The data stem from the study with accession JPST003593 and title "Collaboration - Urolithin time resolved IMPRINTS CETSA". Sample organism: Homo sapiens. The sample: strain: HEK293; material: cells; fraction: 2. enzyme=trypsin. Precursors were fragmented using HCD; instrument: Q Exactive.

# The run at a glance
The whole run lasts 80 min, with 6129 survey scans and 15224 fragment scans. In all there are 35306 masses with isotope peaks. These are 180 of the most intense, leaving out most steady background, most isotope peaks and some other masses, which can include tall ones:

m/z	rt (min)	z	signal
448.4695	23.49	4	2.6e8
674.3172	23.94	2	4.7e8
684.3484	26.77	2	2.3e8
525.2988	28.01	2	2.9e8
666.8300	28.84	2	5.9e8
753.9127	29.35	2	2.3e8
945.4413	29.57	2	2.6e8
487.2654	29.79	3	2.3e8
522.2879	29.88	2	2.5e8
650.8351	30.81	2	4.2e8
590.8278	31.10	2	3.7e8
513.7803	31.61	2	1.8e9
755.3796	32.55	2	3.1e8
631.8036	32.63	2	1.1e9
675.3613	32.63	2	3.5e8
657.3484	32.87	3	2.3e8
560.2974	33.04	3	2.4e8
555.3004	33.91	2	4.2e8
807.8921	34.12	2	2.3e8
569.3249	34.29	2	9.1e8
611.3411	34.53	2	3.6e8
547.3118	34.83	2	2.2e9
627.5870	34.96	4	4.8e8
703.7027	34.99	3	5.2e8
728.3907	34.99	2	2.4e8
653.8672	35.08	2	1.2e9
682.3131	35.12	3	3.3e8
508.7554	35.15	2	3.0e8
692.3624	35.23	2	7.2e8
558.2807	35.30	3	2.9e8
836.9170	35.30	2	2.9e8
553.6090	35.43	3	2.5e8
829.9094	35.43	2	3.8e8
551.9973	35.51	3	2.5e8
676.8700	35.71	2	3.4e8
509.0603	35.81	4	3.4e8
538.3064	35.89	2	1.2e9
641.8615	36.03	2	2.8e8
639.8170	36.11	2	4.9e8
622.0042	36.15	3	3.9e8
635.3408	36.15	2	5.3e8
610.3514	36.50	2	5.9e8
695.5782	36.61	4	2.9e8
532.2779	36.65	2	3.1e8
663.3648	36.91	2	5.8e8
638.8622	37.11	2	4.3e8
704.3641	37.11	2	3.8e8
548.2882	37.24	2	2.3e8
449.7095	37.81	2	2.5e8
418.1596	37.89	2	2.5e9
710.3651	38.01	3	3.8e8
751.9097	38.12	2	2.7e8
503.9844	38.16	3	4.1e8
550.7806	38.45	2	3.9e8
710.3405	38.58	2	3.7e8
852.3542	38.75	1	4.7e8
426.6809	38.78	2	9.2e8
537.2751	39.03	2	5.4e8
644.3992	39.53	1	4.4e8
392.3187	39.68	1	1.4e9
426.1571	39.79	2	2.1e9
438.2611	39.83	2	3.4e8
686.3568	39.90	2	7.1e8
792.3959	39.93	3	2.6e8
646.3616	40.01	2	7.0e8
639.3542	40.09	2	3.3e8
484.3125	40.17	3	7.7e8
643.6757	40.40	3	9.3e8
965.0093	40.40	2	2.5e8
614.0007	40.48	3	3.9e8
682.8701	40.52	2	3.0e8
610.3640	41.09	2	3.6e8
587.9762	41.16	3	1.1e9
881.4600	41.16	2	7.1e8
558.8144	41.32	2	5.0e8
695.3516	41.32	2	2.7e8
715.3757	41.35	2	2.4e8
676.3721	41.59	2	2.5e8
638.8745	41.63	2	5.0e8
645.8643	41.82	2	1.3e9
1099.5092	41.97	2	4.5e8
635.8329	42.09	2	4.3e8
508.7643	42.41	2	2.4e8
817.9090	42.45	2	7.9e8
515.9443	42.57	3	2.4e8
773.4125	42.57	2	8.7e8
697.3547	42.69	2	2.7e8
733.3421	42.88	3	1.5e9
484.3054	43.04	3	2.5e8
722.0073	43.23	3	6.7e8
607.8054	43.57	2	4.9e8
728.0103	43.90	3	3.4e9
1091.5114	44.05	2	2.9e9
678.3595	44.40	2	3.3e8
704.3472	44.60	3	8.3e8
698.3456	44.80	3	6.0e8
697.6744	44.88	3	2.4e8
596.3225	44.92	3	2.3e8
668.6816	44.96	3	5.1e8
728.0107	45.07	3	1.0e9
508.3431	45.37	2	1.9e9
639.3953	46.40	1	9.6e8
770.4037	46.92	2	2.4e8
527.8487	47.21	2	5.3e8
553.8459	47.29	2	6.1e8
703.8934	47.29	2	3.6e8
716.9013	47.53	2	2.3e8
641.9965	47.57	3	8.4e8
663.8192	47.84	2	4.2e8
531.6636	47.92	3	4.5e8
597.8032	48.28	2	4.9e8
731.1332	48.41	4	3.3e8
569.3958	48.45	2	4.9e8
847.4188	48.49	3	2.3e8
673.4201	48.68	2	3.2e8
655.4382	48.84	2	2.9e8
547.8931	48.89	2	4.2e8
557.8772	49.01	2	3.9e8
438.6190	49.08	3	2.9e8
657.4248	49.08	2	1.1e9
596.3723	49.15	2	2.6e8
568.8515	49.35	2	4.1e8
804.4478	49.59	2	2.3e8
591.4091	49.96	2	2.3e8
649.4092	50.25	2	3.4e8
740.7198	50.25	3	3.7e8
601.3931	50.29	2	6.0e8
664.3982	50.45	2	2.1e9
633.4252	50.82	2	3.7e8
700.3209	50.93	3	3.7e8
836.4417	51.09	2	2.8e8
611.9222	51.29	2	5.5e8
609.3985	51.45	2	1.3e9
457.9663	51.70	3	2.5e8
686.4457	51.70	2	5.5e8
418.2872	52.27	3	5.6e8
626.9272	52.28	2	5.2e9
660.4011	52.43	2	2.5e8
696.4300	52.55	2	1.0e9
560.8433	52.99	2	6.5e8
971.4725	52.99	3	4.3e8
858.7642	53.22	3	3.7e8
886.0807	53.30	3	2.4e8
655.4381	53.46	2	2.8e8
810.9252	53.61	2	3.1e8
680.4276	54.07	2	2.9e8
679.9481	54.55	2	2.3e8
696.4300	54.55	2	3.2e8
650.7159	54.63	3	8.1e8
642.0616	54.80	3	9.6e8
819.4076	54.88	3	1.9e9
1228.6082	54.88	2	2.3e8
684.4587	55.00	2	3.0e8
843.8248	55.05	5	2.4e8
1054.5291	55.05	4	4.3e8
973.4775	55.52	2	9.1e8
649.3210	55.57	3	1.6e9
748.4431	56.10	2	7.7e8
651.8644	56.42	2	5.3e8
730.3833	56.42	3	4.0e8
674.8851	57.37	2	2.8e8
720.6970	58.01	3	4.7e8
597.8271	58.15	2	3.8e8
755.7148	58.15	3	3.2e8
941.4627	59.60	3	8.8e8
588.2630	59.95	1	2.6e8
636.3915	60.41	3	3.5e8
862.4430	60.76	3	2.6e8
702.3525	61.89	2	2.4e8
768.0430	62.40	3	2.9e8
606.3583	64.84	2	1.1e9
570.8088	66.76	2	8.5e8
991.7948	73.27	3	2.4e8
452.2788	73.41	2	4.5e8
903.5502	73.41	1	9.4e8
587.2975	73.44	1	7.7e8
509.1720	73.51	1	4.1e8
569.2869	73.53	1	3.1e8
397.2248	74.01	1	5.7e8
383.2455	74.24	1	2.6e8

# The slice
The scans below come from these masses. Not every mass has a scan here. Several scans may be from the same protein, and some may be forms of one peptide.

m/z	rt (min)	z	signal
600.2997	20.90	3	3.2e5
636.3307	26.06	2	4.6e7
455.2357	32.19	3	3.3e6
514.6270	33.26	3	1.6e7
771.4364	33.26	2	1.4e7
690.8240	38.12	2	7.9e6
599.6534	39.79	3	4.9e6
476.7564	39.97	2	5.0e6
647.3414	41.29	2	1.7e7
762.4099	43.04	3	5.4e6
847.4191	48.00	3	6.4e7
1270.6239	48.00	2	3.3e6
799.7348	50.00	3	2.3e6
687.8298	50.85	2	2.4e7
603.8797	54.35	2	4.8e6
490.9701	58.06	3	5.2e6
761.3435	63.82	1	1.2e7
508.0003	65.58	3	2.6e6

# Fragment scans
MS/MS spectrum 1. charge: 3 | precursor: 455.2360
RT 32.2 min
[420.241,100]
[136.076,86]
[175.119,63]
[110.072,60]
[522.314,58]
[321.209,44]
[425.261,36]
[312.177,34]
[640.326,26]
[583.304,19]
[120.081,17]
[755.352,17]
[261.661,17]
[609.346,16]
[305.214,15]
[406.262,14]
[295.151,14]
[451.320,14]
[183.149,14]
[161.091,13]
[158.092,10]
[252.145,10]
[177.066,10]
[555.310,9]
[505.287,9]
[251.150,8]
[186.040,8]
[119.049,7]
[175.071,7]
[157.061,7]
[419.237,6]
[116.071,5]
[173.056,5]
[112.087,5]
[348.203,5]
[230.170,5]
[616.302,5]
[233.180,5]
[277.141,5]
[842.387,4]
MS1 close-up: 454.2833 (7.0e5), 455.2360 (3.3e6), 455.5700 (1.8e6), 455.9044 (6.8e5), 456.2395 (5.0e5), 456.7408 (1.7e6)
Labelled peaks: 420.24 -> b1, 136.08 -> Y immonium, 175.12 -> y1, 110.07 -> H immonium, 522.31 -> y4, 425.26 -> y3, 312.18 -> y2, 640.33 -> b3, 583.30 -> b2, 755.35 -> b4, 261.66 -> y4++, 609.35 -> y5, 305.21 -> tag ion, 295.15 -> y2-NH3, 158.09 -> y1-NH3, 555.31 -> a2, 505.29 -> y4-NH3, 251.15 -> int(LH), 173.06 -> int(GN(deam)), 112.09 -> R-NH3 immonium, 348.20 -> int(PLH), 842.39 -> b5
First choice: (tmtpro)-DYGN(deam)SPLHR (prob. 0.99)
Source protein: Polypyrimidine tract-binding protein 1 (PTBP1, P26599)

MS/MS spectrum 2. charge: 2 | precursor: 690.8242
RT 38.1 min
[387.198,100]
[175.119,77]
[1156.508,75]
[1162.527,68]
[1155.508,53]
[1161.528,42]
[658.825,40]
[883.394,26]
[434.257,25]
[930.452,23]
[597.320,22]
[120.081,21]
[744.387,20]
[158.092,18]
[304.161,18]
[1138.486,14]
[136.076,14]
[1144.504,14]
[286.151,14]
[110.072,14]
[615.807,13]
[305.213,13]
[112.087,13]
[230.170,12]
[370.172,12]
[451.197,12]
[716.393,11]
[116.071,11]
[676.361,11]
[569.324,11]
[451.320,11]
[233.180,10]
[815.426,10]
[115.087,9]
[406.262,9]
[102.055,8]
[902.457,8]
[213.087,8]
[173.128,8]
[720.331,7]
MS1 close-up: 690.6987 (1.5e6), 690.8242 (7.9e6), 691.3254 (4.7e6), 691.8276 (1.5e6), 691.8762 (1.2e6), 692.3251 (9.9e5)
Labelled peaks: 387.20 -> y3-CH4SO, 175.12 -> y1, 658.83 -> prec-CH4SO++, 883.39 -> y7-CH4SO, 434.26 -> b1, 930.45 -> b5, 597.32 -> b2, 120.08 -> F immonium, 744.39 -> b3, 158.09 -> y1-NH3, 304.16 -> y2, 136.08 -> Y immonium, 286.15 -> y2-H2O, 305.21 -> tag ion, 112.09 -> R-NH3 immonium, 451.20 -> y3, 716.39 -> a3, 569.32 -> a2, 815.43 -> b4, 406.26 -> a1, 102.06 -> E immonium, 902.46 -> a5, 720.33 -> y6-CH4SO
First choice: (tmtpro)-EYFADM(ox)ER (prob. 0.99)
Source protein: DNA topoisomerase 2-beta (TOP2B, Q02880)

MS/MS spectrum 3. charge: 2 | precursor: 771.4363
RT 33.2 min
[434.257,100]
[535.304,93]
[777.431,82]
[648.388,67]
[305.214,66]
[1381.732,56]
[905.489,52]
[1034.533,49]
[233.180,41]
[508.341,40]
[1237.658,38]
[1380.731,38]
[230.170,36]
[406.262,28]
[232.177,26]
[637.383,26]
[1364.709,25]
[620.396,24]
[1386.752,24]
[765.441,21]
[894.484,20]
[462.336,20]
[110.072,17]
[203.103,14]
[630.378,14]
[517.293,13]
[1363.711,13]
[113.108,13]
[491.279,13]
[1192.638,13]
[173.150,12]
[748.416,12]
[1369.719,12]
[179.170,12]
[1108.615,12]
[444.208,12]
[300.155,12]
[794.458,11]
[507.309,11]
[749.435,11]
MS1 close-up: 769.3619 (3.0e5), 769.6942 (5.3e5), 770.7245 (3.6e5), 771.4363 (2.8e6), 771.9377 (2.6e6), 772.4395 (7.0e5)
Labelled peaks: 434.26 -> b1, 535.30 -> b2, 777.43 -> b4, 648.39 -> b3, 305.21 -> tag ion, 905.49 -> b5, 406.26 -> a1, 637.38 -> y2, 620.40 -> a3, 765.44 -> y3, 894.48 -> y4, 630.38 -> b3-H2O, 517.29 -> b2-H2O, 748.42 -> y3-NH3, 1108.62 -> y6, 507.31 -> a2, 749.44 -> a4
First choice: (tmtpro)-ETIEQE(cam)K(tmtpro) (prob. 0.90)
Source protein: Thymosin beta-4 (TMSB4X, P62328) (or a close relative)

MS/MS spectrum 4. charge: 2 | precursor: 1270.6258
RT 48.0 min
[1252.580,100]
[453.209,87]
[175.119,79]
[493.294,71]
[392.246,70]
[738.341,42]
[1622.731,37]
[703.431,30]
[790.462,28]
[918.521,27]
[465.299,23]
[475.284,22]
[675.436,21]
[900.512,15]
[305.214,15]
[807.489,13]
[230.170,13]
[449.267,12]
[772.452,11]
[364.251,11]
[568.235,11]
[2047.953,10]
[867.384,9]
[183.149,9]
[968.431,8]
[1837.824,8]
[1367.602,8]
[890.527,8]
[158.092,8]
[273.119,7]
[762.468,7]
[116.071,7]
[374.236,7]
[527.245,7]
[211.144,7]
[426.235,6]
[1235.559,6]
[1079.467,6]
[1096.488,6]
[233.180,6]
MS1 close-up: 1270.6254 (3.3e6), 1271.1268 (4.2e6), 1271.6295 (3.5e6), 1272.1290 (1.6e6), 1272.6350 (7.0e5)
Labelled peaks: 1252.58 -> y11, 453.21 -> y3, 175.12 -> y1, 493.29 -> b2, 392.25 -> b1, 738.34 -> y6, 1622.73 -> y15, 703.43 -> b4, 790.46 -> b5, 918.52 -> b6, 465.30 -> a2, 475.28 -> b2-H2O, 675.44 -> a4, 900.51 -> b6-H2O, 305.21 -> tag ion, 772.45 -> b5-H2O, 364.25 -> a1, 568.24 -> y4, 2047.95 -> y19, 867.38 -> y7, 183.15 -> int(PL-CO), 968.43 -> y8, 1837.82 -> y17, 1367.60 -> y12, 890.53 -> a6, 158.09 -> y1-NH3, 273.12 -> y2-NH3, 762.47 -> a5, 527.25 -> int(PSAN(deam)GV), 211.14 -> int(PL), 426.24 -> int(PLSQ), 1235.56 -> y11-NH3, 1079.47 -> y9-NH3, 1096.49 -> y9
First choice: (tmtpro)-STPLSQPSAN(deam)GVQTEGLDYDR (prob. 0.99)
Source protein: Protein enabled homolog (ENAH, Q8N8S7)

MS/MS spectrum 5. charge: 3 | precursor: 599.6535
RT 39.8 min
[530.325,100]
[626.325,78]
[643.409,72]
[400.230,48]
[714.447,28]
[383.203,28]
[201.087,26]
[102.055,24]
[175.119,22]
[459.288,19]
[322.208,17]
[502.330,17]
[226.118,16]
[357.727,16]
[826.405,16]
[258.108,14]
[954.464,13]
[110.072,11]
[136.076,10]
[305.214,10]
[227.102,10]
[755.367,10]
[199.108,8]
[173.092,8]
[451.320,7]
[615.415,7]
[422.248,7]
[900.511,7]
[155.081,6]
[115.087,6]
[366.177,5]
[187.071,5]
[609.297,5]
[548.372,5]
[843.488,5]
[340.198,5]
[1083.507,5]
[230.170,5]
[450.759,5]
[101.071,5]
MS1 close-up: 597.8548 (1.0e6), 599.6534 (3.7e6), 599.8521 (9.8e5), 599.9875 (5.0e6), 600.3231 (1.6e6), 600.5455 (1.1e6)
Labelled peaks: 530.33 -> b3, 626.33 -> y5, 643.41 -> b4, 400.23 -> y3, 714.45 -> b5, 383.20 -> y3-NH3, 201.09 -> int(AE), 102.06 -> E immonium, 175.12 -> y1, 459.29 -> b2, 502.33 -> a3, 226.12 -> int(PQ), 826.41 -> y7, 258.11 -> int(AEG), 954.46 -> y9, 305.21 -> tag ion, 227.10 -> int(EP), 755.37 -> y6, 199.11 -> int(EP-CO), 173.09 -> int(AE-CO), 615.42 -> a4, 900.51 -> b7, 187.07 -> int(EG), 609.30 -> y5-NH3, 843.49 -> b6, 1083.51 -> y10, 101.07 -> Q immonium
First choice: (tmtpro)-PGALAEGAAEPEPQR (prob. 0.99)
Source protein: Telomeric repeat-binding factor 2-interacting protein 1 (TERF2IP, Q9NYB0)

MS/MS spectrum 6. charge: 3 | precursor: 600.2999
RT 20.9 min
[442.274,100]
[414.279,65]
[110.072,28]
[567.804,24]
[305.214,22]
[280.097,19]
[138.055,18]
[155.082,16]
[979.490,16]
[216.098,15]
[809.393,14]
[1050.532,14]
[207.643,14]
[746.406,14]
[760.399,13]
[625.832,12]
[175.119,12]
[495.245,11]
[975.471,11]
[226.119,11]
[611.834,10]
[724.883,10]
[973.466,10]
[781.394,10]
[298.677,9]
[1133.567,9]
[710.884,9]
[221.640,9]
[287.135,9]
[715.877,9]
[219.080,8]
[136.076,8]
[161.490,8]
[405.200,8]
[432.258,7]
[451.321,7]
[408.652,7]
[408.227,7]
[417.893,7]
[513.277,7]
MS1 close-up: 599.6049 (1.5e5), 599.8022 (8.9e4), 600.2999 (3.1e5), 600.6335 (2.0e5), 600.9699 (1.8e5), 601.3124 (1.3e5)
Labelled peaks: 442.27 -> b1, 414.28 -> a1, 110.07 -> H immonium, 305.21 -> tag ion, 280.10 -> y2, 155.08 -> int(PG), 216.10 -> y2-CH4SO, 760.40 -> b12++, 625.83 -> b9++, 226.12 -> int(PQ), 724.88 -> b11++, 298.68 -> b3++, 221.64 -> b1++, 287.14 -> y3-CH4SO, 715.88 -> b11-H2O++, 219.08 -> int(AM(ox)), 513.28 -> b7++
First choice: (tmtpro)-HPGASDRPQPTAM(ox)N (prob. 0.55); or another sequence or form (prob. 0.45)
Source protein: Pleiotropic regulator 1 (PLRG1, O43660), if the peptide is right

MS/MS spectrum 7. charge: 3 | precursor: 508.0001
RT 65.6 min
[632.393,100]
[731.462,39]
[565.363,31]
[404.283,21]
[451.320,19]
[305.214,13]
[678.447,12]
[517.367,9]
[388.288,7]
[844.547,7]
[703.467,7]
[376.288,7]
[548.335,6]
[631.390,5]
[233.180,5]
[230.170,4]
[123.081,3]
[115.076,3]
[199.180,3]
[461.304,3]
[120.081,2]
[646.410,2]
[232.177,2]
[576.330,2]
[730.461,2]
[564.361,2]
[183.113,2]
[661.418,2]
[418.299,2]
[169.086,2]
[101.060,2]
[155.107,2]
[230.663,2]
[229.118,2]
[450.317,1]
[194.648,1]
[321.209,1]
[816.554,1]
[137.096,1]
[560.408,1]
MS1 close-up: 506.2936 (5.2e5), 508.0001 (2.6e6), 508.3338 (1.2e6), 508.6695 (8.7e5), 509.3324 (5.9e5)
Labelled peaks: 632.39 -> b3, 731.46 -> b4, 565.36 -> y2, 404.28 -> b1, 451.32 -> y1, 305.21 -> tag ion, 678.45 -> y3, 517.37 -> b2, 844.55 -> b5, 703.47 -> a4, 376.29 -> a1, 548.34 -> y2-NH3, 661.42 -> y3-NH3, 229.12 -> int(LD), 816.55 -> a5
First choice: (tmtpro)-VLDVILNK(tmtpro) (prob. 0.99)
Source protein: Proteasome adapter and scaffold protein ECM29 (ECPAS, Q5VYK3)

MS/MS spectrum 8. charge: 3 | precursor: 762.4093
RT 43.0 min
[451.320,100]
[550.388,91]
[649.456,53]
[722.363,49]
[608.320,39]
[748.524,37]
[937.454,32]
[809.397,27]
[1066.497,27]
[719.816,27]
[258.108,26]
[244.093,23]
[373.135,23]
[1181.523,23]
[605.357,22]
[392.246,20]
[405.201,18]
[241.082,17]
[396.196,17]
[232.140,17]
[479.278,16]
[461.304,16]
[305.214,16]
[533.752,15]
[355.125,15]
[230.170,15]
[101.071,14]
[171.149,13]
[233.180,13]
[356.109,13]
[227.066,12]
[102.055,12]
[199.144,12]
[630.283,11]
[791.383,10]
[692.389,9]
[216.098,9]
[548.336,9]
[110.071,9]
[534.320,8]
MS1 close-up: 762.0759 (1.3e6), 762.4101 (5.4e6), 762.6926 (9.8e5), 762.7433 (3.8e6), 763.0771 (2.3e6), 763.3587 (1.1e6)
Labelled peaks: 451.32 -> y1, 550.39 -> y2, 649.46 -> y3, 722.36 -> b4, 608.32 -> b3, 748.52 -> y4, 937.45 -> b6, 809.40 -> b5, 1066.50 -> b7, 258.11 -> int(QE), 244.09 -> int(EN), 373.14 -> int(QED), 1181.52 -> b8, 392.25 -> b1, 479.28 -> b2, 305.21 -> tag ion, 355.13 -> int(QED-H2O), 101.07 -> Q immonium, 171.15 -> int(VV-CO), 102.06 -> E immonium, 199.14 -> int(VV), 791.38 -> b5-H2O, 216.10 -> int(SQ)
First choice: (tmtpro)-SSENSQEDQEVVVVK(tmtpro) (prob. 0.99)
Source protein: Rho GTPase-activating protein 18 (ARHGAP18, Q8N392)

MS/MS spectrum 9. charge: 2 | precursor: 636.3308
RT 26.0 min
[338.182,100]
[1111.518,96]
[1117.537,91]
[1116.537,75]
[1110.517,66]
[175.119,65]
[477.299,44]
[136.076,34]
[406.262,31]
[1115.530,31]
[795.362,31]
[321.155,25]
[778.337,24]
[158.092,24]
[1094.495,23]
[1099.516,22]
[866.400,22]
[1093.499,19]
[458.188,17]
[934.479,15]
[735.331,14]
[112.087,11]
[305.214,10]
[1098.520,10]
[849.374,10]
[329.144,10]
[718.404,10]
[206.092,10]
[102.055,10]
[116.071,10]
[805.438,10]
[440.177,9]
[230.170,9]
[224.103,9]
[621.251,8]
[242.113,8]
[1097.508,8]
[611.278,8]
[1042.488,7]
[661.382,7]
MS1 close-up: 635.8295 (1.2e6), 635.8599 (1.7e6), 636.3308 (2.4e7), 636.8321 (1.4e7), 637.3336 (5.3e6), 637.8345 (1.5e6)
Labelled peaks: 338.18 -> y2, 175.12 -> y1, 477.30 -> b2, 136.08 -> Y immonium, 406.26 -> b1, 795.36 -> y7, 321.16 -> y2-NH3, 778.34 -> y7-NH3, 158.09 -> y1-NH3, 866.40 -> y8, 458.19 -> int(PSGSE), 934.48 -> b7, 112.09 -> R-NH3 immonium, 305.21 -> tag ion, 849.37 -> y8-NH3, 329.14 -> int(PSGS), 718.40 -> b5, 102.06 -> E immonium, 805.44 -> b6, 224.10 -> int(PSG-H2O), 621.25 -> int(PSGSEY), 242.11 -> int(PSG), 611.28 -> y5, 661.38 -> b4
First choice: (tmtpro)-TAPSGSEYR (prob. 0.99)
Source protein: Pleiotropic regulator 1 (PLRG1, O43660)

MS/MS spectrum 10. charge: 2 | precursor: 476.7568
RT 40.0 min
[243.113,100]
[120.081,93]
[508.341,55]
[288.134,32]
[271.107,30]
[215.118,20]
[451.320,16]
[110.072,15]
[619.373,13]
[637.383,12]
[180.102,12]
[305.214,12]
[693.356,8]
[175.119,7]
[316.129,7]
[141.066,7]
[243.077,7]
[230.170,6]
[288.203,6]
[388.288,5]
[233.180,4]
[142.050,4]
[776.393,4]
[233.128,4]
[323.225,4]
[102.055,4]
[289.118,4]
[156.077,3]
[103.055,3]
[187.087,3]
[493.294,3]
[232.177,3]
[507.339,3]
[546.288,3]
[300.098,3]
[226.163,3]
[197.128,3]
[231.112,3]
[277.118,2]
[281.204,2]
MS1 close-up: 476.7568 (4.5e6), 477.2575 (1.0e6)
Labelled peaks: nothing assigned
First choice: unidentified

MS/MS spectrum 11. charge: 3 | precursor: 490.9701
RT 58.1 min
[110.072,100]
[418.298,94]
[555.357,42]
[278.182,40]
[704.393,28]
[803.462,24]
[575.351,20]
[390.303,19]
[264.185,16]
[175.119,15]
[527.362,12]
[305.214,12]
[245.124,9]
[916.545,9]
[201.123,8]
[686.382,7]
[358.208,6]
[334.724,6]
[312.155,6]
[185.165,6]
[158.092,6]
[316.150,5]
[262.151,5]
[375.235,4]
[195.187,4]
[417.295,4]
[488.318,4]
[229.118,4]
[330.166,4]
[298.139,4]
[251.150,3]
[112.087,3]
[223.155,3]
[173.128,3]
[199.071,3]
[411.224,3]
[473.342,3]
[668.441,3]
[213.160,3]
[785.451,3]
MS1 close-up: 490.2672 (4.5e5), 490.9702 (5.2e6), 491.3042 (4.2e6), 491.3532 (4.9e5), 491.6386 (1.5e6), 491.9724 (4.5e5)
Labelled peaks: 110.07 -> H immonium, 418.30 -> b1, 555.36 -> b2, 278.18 -> b2++, 704.39 -> y6, 803.46 -> y7, 575.35 -> y5, 390.30 -> a1, 175.12 -> y1, 527.36 -> a2, 305.21 -> tag ion, 245.12 -> y2-NH3, 916.55 -> y8, 201.12 -> int(SL), 686.38 -> y6-H2O, 358.21 -> y3-NH3, 334.72 -> b3++, 312.16 -> int(ESL-H2O), 185.17 -> int(LV-CO), 158.09 -> y1-NH3, 316.15 -> int(VES), 262.15 -> y2, 375.24 -> y3, 488.32 -> y4, 229.12 -> int(VE), 330.17 -> int(ESL), 298.14 -> int(VES-H2O), 251.15 -> int(HL), 112.09 -> R-NH3 immonium, 223.16 -> int(HL-CO), 173.13 -> int(SL-CO), 668.44 -> b3, 213.16 -> int(LV), 785.45 -> y7-H2O
First choice: (tmtpro)-LHLVESLLSR (prob. 0.99)
Source protein: Proteasome adapter and scaffold protein ECM29 (ECPAS, Q5VYK3)

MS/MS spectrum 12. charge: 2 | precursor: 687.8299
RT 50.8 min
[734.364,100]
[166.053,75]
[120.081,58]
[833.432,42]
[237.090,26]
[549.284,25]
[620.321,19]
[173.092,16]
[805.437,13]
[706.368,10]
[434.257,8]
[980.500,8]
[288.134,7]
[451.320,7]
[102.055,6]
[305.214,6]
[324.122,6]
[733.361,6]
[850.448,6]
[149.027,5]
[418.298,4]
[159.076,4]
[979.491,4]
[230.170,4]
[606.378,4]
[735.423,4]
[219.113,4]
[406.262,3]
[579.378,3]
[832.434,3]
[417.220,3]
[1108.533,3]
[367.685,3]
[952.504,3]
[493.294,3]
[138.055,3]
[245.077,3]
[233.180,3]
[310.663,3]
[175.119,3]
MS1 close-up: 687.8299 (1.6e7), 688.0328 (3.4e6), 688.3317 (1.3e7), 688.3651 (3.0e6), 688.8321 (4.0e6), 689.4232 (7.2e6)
Labelled peaks: 734.36 -> b4, 166.05 -> y1, 120.08 -> F immonium, 833.43 -> b5, 237.09 -> y2, 549.28 -> b2, 620.32 -> b3, 173.09 -> y2-CH4SO, 805.44 -> a5, 706.37 -> a4, 434.26 -> b1, 980.50 -> b6, 102.06 -> E immonium, 305.21 -> tag ion, 324.12 -> y3, 159.08 -> int(AS), 219.11 -> int(FA), 406.26 -> a1, 952.50 -> a6
First choice: (tmtpro)-EDANVFASAM(ox) (prob. 0.99)
Source protein: Protein enabled homolog (ENAH, Q8N8S7)

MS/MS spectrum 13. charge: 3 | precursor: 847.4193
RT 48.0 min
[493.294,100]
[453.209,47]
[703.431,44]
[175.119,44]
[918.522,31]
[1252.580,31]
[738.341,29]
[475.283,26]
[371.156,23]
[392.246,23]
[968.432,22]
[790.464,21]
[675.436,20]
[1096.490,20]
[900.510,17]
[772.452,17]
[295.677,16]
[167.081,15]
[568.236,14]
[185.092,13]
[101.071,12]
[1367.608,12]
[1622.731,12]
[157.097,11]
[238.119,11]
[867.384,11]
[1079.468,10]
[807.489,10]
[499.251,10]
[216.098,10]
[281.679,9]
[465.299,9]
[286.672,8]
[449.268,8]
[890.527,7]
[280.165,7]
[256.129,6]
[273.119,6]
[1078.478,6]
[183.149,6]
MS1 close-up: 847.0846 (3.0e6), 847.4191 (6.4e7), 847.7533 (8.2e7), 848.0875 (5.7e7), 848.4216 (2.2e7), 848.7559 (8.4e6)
Same neutral mass as scan 4, in a different charge state and at about the same time. Recurring here: that scan's y4, y6, y7, y8, y9, y11, y12 and y15.
Labelled peaks: 493.29 -> b2, 453.21 -> y3, 703.43 -> b4, 175.12 -> y1, 918.52 -> b6, 1252.58 -> y11, 738.34 -> y6, 475.28 -> b2-H2O, 371.16 -> int(PSAN(deam)), 392.25 -> b1, 968.43 -> y8, 790.46 -> b5, 675.44 -> a4, 1096.49 -> y9, 900.51 -> b6-H2O, 772.45 -> b5-H2O, 167.08 -> int(PS-H2O), 568.24 -> y4, 185.09 -> int(PS), 101.07 -> Q immonium, 1367.61 -> y12, 1622.73 -> y15, 157.10 -> int(GV), 238.12 -> int(PSA-H2O), 867.38 -> y7, 1079.47 -> y9-NH3, 216.10 -> int(SQ), 465.30 -> a2, 890.53 -> a6, 256.13 -> int(PSA), 273.12 -> y2-NH3, 1078.48 -> y9-H2O
First choice: (tmtpro)-STPLSQPSAN(deam)GVQTEGLDYDR (prob. 0.99)
Source protein: Protein enabled homolog (ENAH, Q8N8S7)

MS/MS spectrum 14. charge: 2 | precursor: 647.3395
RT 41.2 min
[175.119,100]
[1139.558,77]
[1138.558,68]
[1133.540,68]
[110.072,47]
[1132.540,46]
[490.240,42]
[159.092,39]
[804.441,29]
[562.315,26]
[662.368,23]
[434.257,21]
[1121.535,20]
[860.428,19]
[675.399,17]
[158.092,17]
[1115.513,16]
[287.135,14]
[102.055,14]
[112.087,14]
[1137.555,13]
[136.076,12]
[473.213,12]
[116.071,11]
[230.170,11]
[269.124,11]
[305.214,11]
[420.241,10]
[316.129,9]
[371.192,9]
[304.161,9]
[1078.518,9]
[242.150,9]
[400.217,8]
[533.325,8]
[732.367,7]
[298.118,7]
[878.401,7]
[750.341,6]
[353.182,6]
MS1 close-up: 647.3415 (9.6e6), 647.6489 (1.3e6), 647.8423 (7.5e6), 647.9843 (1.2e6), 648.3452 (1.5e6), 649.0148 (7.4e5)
Labelled peaks: 175.12 -> y1, 490.24 -> y3, 159.09 -> W immonium, 804.44 -> b4, 562.32 -> b2, 434.26 -> b1, 860.43 -> y6, 675.40 -> b3, 158.09 -> y1-NH3, 287.14 -> y2-NH3, 102.06 -> E immonium, 112.09 -> R-NH3 immonium, 473.21 -> y3-NH3, 305.21 -> tag ion, 371.19 -> int(QLE), 304.16 -> y2, 732.37 -> y5, 353.18 -> int(QLE-H2O)
First choice: (tmtpro)-EQLEWER (prob. 0.99)
Source protein: Protein enabled homolog (ENAH, Q8N8S7)

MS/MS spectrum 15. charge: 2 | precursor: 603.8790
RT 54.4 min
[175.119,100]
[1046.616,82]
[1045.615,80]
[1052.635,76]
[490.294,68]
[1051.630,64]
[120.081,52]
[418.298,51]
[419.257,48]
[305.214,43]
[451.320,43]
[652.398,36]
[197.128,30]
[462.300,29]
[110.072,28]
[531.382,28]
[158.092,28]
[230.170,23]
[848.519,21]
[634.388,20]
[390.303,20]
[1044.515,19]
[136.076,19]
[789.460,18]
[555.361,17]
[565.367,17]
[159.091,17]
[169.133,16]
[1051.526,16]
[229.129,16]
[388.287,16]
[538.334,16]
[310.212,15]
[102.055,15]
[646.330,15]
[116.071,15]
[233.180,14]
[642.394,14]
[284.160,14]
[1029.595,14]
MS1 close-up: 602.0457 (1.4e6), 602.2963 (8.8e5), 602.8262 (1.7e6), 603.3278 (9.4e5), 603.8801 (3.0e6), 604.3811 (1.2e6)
Labelled peaks: 175.12 -> y1, 120.08 -> F immonium, 418.30 -> b1, 305.21 -> tag ion, 652.40 -> b3, 158.09 -> y1-NH3, 848.52 -> b5, 634.39 -> b3-H2O, 390.30 -> a1, 789.46 -> y7, 555.36 -> y5, 565.37 -> b2, 229.13 -> y2-NH3, 538.33 -> y5-NH3, 310.21 -> int(PVI), 642.39 -> y6, 284.16 -> int(SPV)
First choice: (tmtpro)-LFSPVIAR (prob. 0.98)
Source protein: DENN domain-containing protein 4C (DENND4C, Q5VZ89)

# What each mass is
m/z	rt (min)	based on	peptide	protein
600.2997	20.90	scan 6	(tmtpro)-HPGASDRPQPTAM(ox)N (uncertain)	PLRG1, if the peptide is right
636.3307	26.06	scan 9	(tmtpro)-TAPSGSEYR	PLRG1
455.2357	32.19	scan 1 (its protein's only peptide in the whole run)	(tmtpro)-DYGN(deam)SPLHR	PTBP1 (rests on one peptide)
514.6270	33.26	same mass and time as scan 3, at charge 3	(tmtpro)-ETIEQE(cam)K(tmtpro)	TMSB4X (or a close relative)
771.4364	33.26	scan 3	(tmtpro)-ETIEQE(cam)K(tmtpro)	TMSB4X (or a close relative)
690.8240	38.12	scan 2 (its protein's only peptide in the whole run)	(tmtpro)-EYFADM(ox)ER	TOP2B (rests on one peptide)
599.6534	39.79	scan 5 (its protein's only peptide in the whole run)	(tmtpro)-PGALAEGAAEPEPQR	TERF2IP (rests on one peptide)
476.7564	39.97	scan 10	not assigned	-
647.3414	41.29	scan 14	(tmtpro)-EQLEWER	ENAH
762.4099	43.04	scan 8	(tmtpro)-SSENSQEDQEVVVVK(tmtpro)	ARHGAP18
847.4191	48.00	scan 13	(tmtpro)-STPLSQPSAN(deam)GVQTEGLDYDR	ENAH
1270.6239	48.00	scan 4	(tmtpro)-STPLSQPSAN(deam)GVQTEGLDYDR	ENAH
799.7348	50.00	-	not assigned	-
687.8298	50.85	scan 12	(tmtpro)-EDANVFASAM(ox)	ENAH
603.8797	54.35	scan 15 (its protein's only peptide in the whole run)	(tmtpro)-LFSPVIAR	DENND4C (rests on one peptide)
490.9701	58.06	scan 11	(tmtpro)-LHLVESLLSR	ECPAS
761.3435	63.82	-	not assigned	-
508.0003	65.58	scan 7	(tmtpro)-VLDVILNK(tmtpro)	ECPAS

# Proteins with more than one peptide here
- Scans 4, 12, 13 and 14: 3 peptides of Protein enabled homolog (ENAH, Q8N8S7). These scans cover residues 95-104, 254-260 and 537-557 of its 591 residues.
- Scans 7 and 11: 2 peptides of Proteasome adapter and scaffold protein ECM29 (ECPAS, Q5VYK3). These scans cover residues 838-847 and 942-949 of its 1845 residues.